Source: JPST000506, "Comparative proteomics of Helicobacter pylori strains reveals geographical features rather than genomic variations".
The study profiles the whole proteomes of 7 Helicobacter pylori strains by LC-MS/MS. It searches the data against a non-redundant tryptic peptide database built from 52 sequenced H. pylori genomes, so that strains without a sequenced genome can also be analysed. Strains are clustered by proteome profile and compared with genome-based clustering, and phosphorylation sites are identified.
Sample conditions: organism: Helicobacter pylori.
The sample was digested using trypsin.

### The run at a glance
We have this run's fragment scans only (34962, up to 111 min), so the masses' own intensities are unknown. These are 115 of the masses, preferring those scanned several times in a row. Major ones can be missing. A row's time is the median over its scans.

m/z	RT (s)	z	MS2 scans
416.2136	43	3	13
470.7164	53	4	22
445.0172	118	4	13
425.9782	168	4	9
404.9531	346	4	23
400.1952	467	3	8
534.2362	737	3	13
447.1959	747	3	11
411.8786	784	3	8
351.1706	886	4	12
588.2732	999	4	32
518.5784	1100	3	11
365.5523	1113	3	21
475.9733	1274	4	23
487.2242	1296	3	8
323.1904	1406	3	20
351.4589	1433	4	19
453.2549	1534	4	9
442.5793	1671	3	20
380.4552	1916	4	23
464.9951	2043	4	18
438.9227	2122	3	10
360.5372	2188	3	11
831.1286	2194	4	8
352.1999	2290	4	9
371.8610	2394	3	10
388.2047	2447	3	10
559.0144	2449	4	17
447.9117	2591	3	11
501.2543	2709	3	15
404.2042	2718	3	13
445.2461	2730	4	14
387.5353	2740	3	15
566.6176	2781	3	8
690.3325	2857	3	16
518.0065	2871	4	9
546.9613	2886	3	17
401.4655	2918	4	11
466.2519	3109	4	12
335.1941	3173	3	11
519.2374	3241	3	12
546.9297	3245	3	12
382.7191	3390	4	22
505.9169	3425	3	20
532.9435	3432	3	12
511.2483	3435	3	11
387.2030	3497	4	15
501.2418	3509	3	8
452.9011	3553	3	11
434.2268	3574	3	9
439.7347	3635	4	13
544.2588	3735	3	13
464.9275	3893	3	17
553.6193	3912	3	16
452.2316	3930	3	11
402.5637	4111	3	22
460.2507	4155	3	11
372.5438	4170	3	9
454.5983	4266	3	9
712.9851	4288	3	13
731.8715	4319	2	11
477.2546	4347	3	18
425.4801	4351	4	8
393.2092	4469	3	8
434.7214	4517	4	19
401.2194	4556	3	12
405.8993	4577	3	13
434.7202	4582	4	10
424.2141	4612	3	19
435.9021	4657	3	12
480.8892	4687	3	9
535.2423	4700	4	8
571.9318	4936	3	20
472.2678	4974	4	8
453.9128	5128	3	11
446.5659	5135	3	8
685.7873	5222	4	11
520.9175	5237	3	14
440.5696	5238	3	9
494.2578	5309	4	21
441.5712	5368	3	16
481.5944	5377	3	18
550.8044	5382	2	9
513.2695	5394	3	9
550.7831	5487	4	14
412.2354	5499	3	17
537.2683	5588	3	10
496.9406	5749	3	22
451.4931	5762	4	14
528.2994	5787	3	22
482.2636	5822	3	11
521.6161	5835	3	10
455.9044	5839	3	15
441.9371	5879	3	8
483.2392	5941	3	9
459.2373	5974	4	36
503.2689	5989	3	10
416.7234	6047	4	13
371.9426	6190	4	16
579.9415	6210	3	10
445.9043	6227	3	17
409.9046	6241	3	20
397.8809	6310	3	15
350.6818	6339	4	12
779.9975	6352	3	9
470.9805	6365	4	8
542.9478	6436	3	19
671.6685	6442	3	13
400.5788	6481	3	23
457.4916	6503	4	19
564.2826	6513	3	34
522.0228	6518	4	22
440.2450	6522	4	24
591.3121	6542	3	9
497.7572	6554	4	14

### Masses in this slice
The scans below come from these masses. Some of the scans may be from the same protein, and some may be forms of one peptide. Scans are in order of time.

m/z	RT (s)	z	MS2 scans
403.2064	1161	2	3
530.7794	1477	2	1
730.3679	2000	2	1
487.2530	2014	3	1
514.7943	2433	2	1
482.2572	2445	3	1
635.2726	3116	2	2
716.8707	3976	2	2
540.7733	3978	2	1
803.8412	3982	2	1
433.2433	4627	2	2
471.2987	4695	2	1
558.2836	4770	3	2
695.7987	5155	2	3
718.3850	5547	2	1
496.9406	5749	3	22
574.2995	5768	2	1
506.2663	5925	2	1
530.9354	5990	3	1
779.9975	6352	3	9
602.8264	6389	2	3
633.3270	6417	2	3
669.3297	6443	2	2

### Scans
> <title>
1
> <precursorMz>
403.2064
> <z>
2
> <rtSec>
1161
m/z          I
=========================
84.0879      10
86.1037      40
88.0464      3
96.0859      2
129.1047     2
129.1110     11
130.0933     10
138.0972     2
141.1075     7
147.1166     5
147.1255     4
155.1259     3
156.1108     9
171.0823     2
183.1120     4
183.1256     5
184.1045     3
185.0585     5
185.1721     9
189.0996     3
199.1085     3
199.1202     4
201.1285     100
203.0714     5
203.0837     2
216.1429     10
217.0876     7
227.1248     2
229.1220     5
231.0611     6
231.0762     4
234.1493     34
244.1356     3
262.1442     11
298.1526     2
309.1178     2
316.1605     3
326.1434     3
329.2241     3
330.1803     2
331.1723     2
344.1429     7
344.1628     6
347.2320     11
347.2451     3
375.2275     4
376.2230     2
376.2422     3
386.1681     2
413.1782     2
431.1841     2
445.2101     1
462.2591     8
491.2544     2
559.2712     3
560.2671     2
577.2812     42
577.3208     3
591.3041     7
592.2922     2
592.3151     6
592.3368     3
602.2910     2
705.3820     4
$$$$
Fragment matches: {"129.1047": "y1-H2O", "147.1166": "y1", "201.1285": "a2", "229.1220": "b2", "234.1493": "y2", "326.1434": "b3-H2O", "329.2241": "y3-H2O", "344.1429": "b3", "347.2320": "y3", "431.1841": "DDLS internal", "462.2591": "y4", "559.2712": "y5-H2O", "560.2671": "y5-NH3", "577.2812": "y5"}
Plausible peptides:
#1 DIDDLSK | 95%

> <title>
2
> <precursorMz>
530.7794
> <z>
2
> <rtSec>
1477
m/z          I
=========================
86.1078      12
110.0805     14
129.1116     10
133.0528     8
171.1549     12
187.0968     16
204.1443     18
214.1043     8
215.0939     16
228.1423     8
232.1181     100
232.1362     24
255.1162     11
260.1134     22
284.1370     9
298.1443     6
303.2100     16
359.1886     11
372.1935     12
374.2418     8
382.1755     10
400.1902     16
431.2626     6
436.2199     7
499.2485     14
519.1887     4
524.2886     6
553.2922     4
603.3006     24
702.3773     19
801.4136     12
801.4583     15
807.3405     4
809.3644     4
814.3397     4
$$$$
Fragment matches: no assignments
Plausible peptides: none found

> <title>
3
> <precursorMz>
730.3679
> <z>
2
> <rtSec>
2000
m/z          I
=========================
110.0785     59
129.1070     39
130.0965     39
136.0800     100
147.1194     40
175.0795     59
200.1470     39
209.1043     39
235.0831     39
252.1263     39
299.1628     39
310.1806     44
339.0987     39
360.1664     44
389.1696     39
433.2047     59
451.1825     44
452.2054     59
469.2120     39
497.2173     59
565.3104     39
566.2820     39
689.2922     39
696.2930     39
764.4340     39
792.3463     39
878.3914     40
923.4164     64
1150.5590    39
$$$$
Fragment matches: {"310.1806": "y2", "497.2173": "b5", "696.2930": "b7", "764.4340": "y6", "792.3463": "b8-H2O", "923.4164": "b9", "1150.5590": "b11"}
Plausible peptides:
#1 SSANHAQNLNLYK | 90%

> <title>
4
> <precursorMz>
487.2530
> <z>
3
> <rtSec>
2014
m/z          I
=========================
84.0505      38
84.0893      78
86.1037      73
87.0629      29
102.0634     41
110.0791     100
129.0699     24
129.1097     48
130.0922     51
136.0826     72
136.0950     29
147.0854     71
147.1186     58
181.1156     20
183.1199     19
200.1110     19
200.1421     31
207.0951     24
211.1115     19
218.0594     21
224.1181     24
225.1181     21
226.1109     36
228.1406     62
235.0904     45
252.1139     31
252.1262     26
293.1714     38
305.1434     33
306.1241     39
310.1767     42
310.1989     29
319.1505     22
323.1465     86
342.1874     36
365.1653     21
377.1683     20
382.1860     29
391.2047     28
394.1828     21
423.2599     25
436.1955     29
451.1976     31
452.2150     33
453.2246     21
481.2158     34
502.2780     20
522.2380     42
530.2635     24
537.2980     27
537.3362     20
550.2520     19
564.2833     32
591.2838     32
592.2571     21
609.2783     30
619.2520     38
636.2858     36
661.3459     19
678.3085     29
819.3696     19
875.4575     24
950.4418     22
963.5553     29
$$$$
Fragment matches: {"310.1767": "y2", "423.2599": "y3", "537.2980": "y4", "678.3085": "b7-H2O", "875.4575": "y7-NH3"}
Plausible peptides:
#1 SSANHAQNLNLYK | 90%

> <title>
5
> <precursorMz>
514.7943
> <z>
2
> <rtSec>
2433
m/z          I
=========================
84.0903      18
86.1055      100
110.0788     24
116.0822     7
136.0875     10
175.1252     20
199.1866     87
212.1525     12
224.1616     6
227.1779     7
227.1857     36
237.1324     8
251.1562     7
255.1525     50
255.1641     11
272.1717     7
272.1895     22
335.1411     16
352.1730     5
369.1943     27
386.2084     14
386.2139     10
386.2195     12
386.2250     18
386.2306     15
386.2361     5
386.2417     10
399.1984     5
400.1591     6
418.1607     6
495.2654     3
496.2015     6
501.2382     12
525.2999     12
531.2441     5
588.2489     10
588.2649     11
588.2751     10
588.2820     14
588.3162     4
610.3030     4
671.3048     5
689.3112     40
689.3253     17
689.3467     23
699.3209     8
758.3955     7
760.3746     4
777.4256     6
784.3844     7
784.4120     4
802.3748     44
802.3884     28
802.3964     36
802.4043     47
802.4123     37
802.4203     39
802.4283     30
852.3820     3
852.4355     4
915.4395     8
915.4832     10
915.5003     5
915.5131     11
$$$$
Fragment matches: {"227.1779": "b2", "272.1717": "y2", "369.1943": "y3-NH3", "386.2139": "y3", "501.2382": "y4", "588.2751": "y5", "671.3048": "y6-H2O", "689.3253": "y6", "784.3844": "y7-H2O", "802.4043": "y7", "915.4832": "y8"}
Plausible peptides:
#1 IILTSDNPR | 90%

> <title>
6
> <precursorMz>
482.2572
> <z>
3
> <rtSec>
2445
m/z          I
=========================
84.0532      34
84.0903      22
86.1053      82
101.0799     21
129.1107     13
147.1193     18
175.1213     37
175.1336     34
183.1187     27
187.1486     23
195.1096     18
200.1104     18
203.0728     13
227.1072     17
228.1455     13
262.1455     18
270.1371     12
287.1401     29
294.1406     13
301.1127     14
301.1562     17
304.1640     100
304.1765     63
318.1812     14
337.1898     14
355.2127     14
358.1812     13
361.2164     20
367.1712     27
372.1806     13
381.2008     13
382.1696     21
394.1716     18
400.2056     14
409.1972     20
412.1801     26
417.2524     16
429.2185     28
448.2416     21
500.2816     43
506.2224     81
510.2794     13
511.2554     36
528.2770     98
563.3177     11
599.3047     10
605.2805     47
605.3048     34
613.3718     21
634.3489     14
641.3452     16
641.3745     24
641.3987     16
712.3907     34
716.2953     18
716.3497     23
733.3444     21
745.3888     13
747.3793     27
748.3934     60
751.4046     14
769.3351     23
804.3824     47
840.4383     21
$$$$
Fragment matches: {"175.1213": "y1", "287.1401": "y2-NH3", "294.1406": "y5-H2O++", "301.1127": "GDQ internal", "301.1562": "b3", "304.1640": "y2", "367.1712": "y6++", "412.1801": "b4-NH3", "500.2816": "a5", "506.2224": "y4", "511.2554": "b5-NH3", "528.2770": "b5", "605.2805": "y5", "641.3745": "b6", "712.3907": "b7", "733.3444": "y6", "804.3824": "y7"}
Plausible peptides:
#1 KGDQVIAQVSDER | 99%

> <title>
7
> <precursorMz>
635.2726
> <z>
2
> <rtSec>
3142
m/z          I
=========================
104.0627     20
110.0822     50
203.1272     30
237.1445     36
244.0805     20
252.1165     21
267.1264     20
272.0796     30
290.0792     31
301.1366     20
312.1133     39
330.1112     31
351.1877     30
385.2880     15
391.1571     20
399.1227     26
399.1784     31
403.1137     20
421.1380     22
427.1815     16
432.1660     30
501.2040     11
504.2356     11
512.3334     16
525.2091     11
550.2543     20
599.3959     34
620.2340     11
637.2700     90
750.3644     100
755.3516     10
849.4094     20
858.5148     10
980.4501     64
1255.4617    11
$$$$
Fragment matches: {"290.0792": "b2", "403.1137": "b3-H2O", "432.1660": "y3-NH3", "620.2340": "y5-NH3", "637.2700": "y5", "750.3644": "y6", "849.4094": "y7", "980.4501": "y8"}
Plausible peptides:
#1 EC(cam)MVLSTC(cam)NR | 90%

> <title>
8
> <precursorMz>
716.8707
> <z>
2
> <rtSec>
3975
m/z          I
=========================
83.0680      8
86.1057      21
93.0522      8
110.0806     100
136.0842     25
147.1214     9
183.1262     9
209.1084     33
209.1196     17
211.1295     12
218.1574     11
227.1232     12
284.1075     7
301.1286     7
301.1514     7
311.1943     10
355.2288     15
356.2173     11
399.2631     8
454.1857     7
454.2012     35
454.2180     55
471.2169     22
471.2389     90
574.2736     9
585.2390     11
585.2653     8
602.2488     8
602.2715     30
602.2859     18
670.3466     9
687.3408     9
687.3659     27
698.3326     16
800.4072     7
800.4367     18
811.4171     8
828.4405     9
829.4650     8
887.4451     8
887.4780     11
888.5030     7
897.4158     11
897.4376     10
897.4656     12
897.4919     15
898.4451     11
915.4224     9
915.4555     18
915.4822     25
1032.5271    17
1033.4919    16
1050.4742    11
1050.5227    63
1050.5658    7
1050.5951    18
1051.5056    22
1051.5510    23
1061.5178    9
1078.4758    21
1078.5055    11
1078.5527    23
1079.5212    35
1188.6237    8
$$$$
Fragment matches: {"454.2012": "b5-NH3", "471.2389": "b5", "585.2390": "b6-NH3", "602.2715": "b6", "698.3326": "b7-NH3", "811.4171": "b8-NH3", "828.4405": "b8", "897.4656": "b9-H2O", "898.4451": "b9-NH3", "915.4822": "b9", "1061.5178": "b10-NH3", "1078.5527": "b10"}
Plausible peptides:
#1 RAGADMIISYHAK | 90%

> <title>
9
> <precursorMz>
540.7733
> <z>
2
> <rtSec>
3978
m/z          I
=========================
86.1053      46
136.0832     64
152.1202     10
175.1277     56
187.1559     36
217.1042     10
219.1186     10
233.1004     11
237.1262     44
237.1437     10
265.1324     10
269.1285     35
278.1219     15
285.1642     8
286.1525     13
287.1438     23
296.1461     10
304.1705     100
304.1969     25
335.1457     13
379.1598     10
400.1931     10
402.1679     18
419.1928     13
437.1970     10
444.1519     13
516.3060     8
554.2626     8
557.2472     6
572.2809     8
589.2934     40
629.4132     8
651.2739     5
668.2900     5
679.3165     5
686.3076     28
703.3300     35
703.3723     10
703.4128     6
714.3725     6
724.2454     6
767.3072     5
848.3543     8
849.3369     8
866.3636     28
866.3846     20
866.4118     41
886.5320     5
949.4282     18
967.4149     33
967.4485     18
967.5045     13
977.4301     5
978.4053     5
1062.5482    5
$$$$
Fragment matches: {"286.1525": "y2-H2O", "379.1598": "TYN internal", "402.1679": "y3-NH3", "419.1928": "y3", "589.2934": "y5", "686.3076": "y6-NH3", "703.3300": "y6", "866.4118": "y7", "949.4282": "y8-H2O", "967.4485": "y8"}
Plausible peptides:
#1 LTYNGLDER | 99%

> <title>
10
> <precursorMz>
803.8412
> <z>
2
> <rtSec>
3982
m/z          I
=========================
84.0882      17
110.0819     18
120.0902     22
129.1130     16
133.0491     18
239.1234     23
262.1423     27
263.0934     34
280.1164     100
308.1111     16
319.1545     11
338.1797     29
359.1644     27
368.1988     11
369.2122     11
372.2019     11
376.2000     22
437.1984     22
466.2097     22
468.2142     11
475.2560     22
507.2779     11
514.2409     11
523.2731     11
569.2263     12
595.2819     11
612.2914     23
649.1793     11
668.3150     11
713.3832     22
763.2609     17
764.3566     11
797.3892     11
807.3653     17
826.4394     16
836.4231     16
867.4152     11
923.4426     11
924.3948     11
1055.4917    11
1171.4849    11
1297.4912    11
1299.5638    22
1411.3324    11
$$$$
Fragment matches: {"262.1423": "y2", "280.1164": "a2", "308.1111": "b2", "466.2097": "HVND internal", "475.2560": "y4", "595.2819": "y5-NH3", "649.1793": "b5-H2O", "826.4394": "y7", "923.4426": "y8-NH3", "1055.4917": "y9", "1299.5638": "y11"}
Plausible peptides:
#1 C(cam)FEDDNITHVNDK | 90%

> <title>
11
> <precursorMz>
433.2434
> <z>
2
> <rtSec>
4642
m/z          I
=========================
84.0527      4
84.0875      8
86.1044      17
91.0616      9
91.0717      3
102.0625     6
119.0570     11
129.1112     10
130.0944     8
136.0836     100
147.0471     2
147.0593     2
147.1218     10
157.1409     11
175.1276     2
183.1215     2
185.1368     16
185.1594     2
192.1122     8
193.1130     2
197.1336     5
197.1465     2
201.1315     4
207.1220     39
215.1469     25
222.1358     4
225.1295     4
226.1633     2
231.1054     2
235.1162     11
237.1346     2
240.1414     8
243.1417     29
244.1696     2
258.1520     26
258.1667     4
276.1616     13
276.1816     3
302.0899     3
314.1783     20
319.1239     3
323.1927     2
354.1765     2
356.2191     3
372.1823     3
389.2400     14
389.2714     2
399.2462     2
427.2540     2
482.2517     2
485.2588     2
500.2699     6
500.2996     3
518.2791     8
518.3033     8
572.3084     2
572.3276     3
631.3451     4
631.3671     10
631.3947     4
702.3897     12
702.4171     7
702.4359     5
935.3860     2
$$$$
Fragment matches: {"389.2400": "y3", "500.2699": "y4-H2O", "518.2791": "y4", "572.3084": "b5-H2O", "631.3671": "y5", "702.3897": "y6"}
Plausible peptides:
#1 YAIEIEK | 75%

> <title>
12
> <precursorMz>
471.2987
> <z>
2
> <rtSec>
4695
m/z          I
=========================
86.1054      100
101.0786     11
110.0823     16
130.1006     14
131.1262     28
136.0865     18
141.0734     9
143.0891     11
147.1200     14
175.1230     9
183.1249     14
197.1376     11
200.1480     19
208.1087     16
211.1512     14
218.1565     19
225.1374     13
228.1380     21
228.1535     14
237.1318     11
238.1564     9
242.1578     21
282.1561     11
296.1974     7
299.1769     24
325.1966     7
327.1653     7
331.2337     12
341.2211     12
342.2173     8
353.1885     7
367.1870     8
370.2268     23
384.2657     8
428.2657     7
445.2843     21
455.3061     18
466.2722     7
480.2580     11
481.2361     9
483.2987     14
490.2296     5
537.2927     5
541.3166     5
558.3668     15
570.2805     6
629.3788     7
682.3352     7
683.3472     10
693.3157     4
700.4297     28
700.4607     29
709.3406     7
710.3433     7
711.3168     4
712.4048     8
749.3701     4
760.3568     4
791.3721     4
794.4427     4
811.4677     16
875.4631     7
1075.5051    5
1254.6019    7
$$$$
Fragment matches: {"331.2337": "y3", "445.2843": "y4", "558.3668": "y5", "700.4297": "y7", "811.4677": "y8-NH3"}
Plausible peptides:
#1 LQAALNLAK | 90%

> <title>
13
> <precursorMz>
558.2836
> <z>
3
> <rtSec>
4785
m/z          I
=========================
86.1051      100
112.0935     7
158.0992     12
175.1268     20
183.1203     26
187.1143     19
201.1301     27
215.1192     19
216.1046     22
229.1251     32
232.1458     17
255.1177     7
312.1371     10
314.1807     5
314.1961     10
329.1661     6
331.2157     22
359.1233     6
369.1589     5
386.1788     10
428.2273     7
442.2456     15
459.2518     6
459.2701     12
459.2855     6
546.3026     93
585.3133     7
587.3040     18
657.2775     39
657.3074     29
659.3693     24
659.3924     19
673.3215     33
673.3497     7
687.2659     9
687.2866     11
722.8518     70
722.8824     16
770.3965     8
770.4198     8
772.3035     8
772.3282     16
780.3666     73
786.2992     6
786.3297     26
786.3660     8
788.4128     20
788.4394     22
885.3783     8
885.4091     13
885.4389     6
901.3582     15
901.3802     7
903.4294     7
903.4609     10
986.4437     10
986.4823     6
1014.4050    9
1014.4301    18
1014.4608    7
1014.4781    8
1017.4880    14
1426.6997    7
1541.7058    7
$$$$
Fragment matches: {"314.1807": "y3-NH3", "359.1233": "NDE internal", "386.1788": "DRN internal", "428.2273": "VGDR internal", "442.2456": "y4-NH3", "459.2701": "y4", "546.3026": "y5", "587.3040": "y10++", "659.3924": "y6", "673.3215": "y12++", "722.8518": "y13++", "770.4198": "y7-H2O", "780.3666": "y14++", "788.4394": "y7", "885.4091": "b8", "885.4389": "y8-H2O", "903.4609": "y8", "1014.4608": "b9", "1017.4880": "y9", "1426.6997": "y13-H2O", "1541.7058": "y14-H2O"}
Plausible peptides:
#1 IDVGDRNDEISQVGR | 99%

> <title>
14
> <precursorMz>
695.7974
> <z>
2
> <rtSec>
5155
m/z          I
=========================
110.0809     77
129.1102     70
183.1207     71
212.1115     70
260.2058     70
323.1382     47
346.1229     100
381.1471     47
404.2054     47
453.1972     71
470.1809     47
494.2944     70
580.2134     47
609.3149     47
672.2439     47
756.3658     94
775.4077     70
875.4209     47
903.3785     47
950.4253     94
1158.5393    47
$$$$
Fragment matches: {"470.1809": "b4-H2O", "494.2944": "y4", "609.3149": "y5", "756.3658": "y6", "903.3785": "y7"}
Plausible peptides:
#1 ETQEM(ox)M(ox)DFSIK | 90%

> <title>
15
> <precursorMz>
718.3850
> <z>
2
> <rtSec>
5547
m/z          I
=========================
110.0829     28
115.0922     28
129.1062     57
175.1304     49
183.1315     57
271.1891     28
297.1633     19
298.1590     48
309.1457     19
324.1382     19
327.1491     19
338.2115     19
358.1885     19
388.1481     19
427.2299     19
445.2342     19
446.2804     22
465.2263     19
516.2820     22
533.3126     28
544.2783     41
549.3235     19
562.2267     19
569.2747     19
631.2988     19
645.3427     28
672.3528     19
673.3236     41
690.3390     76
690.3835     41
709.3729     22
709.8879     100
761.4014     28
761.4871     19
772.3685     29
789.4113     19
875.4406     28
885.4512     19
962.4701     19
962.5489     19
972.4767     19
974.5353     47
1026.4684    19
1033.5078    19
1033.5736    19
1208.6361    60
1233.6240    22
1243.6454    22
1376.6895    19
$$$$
Fragment matches: {"297.1633": "b3-H2O", "298.1590": "b3-NH3", "446.2804": "y4", "516.2820": "y5-NH3", "533.3126": "y5", "544.2783": "b5-NH3", "672.3528": "b6-H2O", "673.3236": "b6-NH3", "709.3729": "p-H2O++", "709.8879": "p-NH3++", "789.4113": "b7", "875.4406": "y8", "885.4512": "b8-H2O", "972.4767": "b9-H2O", "974.5353": "y9", "1208.6361": "y11", "1243.6454": "b12-H2O"}
Plausible peptides:
#1 RASFVEVNSASLR | 95%

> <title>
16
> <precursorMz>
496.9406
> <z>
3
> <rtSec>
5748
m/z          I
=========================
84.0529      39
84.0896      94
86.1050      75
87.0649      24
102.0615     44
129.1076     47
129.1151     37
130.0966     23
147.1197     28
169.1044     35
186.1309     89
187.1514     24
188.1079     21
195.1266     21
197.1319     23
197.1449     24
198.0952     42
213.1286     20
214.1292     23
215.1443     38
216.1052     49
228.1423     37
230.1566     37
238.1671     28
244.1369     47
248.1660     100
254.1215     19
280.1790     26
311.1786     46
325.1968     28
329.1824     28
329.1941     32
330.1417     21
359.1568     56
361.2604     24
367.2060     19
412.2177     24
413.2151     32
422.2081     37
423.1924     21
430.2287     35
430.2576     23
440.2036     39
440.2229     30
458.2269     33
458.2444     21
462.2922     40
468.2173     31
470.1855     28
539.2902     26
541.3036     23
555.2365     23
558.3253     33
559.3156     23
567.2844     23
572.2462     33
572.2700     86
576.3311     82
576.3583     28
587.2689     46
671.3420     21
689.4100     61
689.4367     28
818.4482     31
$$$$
Fragment matches: {"462.2922": "y4", "555.2365": "b5-NH3", "558.3253": "y5-H2O", "559.3156": "y5-NH3", "572.2700": "b5", "576.3311": "y5", "671.3420": "b6", "689.4100": "y6", "818.4482": "y7"}
Plausible peptides:
#1 NVKDDVELNTLTK | 90%

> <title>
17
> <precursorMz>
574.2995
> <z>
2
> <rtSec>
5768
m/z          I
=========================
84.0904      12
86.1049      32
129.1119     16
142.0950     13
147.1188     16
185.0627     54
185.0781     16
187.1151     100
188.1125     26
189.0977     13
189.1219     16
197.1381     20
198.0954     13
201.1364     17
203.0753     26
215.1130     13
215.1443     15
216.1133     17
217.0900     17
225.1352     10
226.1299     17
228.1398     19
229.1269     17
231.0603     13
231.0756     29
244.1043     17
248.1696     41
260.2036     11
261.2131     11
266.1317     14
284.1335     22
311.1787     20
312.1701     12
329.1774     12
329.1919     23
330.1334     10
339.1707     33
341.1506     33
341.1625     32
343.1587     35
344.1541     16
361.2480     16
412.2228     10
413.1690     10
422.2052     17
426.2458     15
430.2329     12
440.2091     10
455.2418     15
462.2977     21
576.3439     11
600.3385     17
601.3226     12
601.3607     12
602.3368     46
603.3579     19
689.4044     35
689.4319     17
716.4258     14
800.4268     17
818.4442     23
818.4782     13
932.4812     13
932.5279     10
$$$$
Relative to scan 16, the neutral mass is about 341.22 Da lighter. Recurring here: scan 16's y4 and y5. Shifted by that mass: that scan's b5 to 231.0603 (b2 here), b6 to 330.1334 (b3 here).
Fragment matches: {"231.0603": "b2", "330.1334": "b3", "361.2480": "y3", "462.2977": "y4", "576.3439": "y5", "689.4319": "y6", "818.4782": "y7"}
Plausible peptides:
#1 DDVELNTLTK | 90%

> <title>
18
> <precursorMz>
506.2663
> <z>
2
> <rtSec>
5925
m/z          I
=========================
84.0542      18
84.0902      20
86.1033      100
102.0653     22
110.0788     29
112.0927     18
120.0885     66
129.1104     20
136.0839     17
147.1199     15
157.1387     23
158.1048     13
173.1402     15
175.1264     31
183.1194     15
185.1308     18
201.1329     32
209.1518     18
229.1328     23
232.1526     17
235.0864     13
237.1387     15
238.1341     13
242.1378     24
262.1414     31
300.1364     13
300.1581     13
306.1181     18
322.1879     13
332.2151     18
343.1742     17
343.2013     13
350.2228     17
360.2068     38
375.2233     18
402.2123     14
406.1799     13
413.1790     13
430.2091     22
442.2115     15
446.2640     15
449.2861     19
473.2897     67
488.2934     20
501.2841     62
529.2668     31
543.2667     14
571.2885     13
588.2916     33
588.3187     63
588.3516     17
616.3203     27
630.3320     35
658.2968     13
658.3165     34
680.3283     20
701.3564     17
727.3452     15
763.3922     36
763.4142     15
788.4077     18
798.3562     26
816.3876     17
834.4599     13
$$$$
Fragment matches: {"185.1308": "b2", "262.1414": "y2", "375.2233": "y3", "446.2640": "y4", "680.3283": "y6"}
Plausible peptides:
#1 LAFSM(ox)AIDK | 90%
Looks chimeric with: DRTGVEASLDIQGR/3 at m/z 506.27, with b4 430.2091, y4 473.2897, b6 658.3165, b8 816.3876

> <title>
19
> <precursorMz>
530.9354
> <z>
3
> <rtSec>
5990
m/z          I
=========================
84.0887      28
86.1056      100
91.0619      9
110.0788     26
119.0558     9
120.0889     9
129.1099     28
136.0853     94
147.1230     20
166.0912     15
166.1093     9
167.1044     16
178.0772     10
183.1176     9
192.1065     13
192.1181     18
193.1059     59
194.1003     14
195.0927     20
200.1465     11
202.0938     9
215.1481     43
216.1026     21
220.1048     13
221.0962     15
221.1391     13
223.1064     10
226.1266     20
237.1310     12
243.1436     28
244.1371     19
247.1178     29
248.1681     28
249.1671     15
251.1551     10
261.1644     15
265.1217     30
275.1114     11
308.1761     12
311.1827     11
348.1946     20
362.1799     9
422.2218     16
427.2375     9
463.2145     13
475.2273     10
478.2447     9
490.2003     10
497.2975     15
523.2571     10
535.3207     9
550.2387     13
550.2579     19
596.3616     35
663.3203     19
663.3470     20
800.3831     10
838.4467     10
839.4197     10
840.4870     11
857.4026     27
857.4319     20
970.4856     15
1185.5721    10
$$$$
Fragment matches: {"223.1064": "y4-H2O++", "243.1436": "y2-H2O", "463.2145": "y4", "550.2387": "y5", "663.3203": "y6", "800.3831": "y7", "857.4026": "y8", "970.4856": "y9", "1185.5721": "y11"}
Plausible peptides:
#1 IEYTNLGHLSDSNK | 90%

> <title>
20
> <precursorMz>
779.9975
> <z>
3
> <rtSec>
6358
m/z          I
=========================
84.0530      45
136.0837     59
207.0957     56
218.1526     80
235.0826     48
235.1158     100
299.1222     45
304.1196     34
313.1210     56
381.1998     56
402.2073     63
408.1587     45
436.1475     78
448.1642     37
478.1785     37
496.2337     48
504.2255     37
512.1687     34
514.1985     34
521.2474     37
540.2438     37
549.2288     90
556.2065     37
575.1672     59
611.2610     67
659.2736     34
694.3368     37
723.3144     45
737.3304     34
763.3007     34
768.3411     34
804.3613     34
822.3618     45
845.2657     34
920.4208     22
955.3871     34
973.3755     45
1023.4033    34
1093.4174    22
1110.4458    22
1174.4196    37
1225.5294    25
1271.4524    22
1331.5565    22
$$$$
Fragment matches: {"218.1526": "y2", "436.1475": "b4", "496.2337": "y4", "549.2288": "b5", "611.2610": "y5", "804.3613": "b8-H2O", "822.3618": "b8", "955.3871": "y8-H2O", "973.3755": "y8", "1271.4524": "y11-H2O"}
Plausible peptides:
#1 M(ox)SSNLSSVVQDSNQSM(ox)DDYAK | 90%

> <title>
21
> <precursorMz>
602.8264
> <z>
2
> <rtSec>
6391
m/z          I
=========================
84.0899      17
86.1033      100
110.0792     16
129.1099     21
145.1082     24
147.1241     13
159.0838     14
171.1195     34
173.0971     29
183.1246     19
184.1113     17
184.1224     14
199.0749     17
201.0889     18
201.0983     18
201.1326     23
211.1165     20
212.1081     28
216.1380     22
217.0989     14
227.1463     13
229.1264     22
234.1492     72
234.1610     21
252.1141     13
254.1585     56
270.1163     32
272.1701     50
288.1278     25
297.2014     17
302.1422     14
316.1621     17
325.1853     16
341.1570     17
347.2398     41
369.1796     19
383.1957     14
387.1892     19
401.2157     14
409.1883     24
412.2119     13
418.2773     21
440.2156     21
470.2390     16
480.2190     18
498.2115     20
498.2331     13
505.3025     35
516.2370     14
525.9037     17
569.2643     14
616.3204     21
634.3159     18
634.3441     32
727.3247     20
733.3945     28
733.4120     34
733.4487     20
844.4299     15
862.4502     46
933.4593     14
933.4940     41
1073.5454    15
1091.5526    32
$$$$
Fragment matches: {"216.1380": "y2-H2O", "234.1492": "y2", "325.1853": "b4-H2O", "387.1892": "VESA internal", "505.3025": "y5", "616.3204": "y6-H2O", "634.3441": "y6", "733.4120": "y7", "844.4299": "y8-H2O", "862.4502": "y8", "933.4940": "y9", "1073.5454": "y11-H2O", "1091.5526": "y11"}
Plausible peptides:
#1 IGTAEVESAISK | 99%

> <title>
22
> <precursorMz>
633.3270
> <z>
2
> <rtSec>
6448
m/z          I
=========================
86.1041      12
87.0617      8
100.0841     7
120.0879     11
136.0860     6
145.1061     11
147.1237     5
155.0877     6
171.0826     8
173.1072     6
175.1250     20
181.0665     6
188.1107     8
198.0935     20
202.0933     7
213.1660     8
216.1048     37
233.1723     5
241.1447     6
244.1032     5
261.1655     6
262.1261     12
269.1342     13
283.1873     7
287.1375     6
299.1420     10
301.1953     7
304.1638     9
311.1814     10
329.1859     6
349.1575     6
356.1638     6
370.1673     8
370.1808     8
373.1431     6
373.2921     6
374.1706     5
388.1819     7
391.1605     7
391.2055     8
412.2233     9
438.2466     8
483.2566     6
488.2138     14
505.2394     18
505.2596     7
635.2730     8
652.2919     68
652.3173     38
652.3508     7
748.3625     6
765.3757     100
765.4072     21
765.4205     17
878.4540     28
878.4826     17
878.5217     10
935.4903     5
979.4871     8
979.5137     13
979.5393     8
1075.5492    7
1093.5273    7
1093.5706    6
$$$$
Fragment matches: {"287.1375": "b3", "304.1638": "y2", "329.1859": "NTL internal", "370.1673": "b4-H2O", "374.1706": "y3-NH3", "388.1819": "b4", "483.2566": "b5-H2O", "488.2138": "y4-NH3", "505.2394": "y4", "635.2730": "y5-NH3", "652.3173": "y5", "748.3625": "y6-NH3", "765.3757": "y6", "878.4826": "y7", "979.5137": "y8", "1075.5492": "y9-H2O", "1093.5706": "y9"}
Plausible peptides:
#1 ATNTLIFNSER | 99%

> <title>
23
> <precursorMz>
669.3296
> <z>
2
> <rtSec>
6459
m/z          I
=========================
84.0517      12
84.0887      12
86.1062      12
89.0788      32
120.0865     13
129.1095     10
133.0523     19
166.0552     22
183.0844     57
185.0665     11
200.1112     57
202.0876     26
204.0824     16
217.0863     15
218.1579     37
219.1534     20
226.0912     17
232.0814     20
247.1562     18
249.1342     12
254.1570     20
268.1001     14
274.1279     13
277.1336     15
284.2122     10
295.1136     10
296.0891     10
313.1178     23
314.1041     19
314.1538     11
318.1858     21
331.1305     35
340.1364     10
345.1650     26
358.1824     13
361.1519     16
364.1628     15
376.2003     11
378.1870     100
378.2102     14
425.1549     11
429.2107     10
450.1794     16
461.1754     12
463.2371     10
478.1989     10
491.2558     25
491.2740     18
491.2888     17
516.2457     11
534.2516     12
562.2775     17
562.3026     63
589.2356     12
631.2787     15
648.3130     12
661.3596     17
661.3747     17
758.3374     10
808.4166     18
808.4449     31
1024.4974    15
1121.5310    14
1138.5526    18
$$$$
Fragment matches: {"361.1519": "y3-NH3", "378.1870": "y3", "491.2558": "y4", "562.3026": "y5", "661.3747": "y6", "758.3374": "b7-H2O", "808.4449": "y7", "1024.4974": "y9", "1121.5310": "y10-NH3", "1138.5526": "y10"}
Plausible peptides:
#1 AQNSEFVALC(cam)AK | 99%

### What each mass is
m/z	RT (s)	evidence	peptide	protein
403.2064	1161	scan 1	DIDDLSK	ppa
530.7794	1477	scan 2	no label	-
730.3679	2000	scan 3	SSANHAQNLNLYK	hemA
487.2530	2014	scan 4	SSANHAQNLNLYK	hemA
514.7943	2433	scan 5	IILTSDNPR	murE
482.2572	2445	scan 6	KGDQVIAQVSDER	alaS
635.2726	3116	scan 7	EC(cam)MVLSTC(cam)NR	hemA
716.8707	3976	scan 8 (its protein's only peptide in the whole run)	RAGADMIISYHAK	hemB (rests on one peptide)
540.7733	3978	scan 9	LTYNGLDER	flgH
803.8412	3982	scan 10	C(cam)FEDDNITHVNDK	engD
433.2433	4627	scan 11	YAIEIEK (uncertain)	-
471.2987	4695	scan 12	LQAALNLAK	alaS
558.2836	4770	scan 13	IDVGDRNDEISQVGR	HAMP domain-containing protein (A0AB74KT75)
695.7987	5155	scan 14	ETQEM(ox)M(ox)DFSIK	NAD(P)-dependent alcohol dehydrogenase (A0AAE7DUW1)
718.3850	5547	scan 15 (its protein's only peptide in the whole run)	RASFVEVNSASLR	alr (rests on one peptide)
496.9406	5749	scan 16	NVKDDVELNTLTK	Cag pathogenicity island protein (Q75XP2)
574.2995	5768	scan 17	DDVELNTLTK	Cag pathogenicity island protein (Q75XP2)
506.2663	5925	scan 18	LAFSM(ox)AIDK	Cag pathogenicity island protein (Q75XP2)
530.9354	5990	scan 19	IEYTNLGHLSDSNK	flgH
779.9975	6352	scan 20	M(ox)SSNLSSVVQDSNQSM(ox)DDYAK	HAMP domain-containing protein (A0AB74KT75)
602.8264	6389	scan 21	IGTAEVESAISK	acsA
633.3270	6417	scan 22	ATNTLIFNSER	Cag pathogenicity island protein (Q75XP2)
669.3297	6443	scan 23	AQNSEFVALC(cam)AK	engD

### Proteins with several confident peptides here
- Scans 3, 4 and 7: 2 peptides of Glutamyl-tRNA reductase (hemA, A0A7K1NYX9). These scans cover residues 52-61 and 431-443 of its 449 residues.
- Scans 6 and 12: 2 peptides of Alanine--tRNA ligase (alaS, Q9ZJY5). These scans cover residues 535-547 and 830-838 of its 847 residues.
- Scans 9 and 19: 2 peptides of Flagellar L-ring protein (flgH, O25092). These scans cover residues 104-112 and 210-223 of its 237 residues.
- Scans 10 and 23: 2 peptides of Ribosome-binding ATPase YchF (engD, A0A377IRA6). These scans cover residues 107-119 and 231-242 of its 366 residues.
- Scans 13 and 20: 2 peptides of HAMP domain-containing protein (EGM89_02090, A0AB74KT75). These scans cover residues 260-274 and 493-513 of its 565 residues.
- Scans 16, 17, 18 and 22: 4 peptides of Cag pathogenicity island protein (HP0537, Q75XP2). These scans cover residues 242-261 and 279-291 of its 376 residues.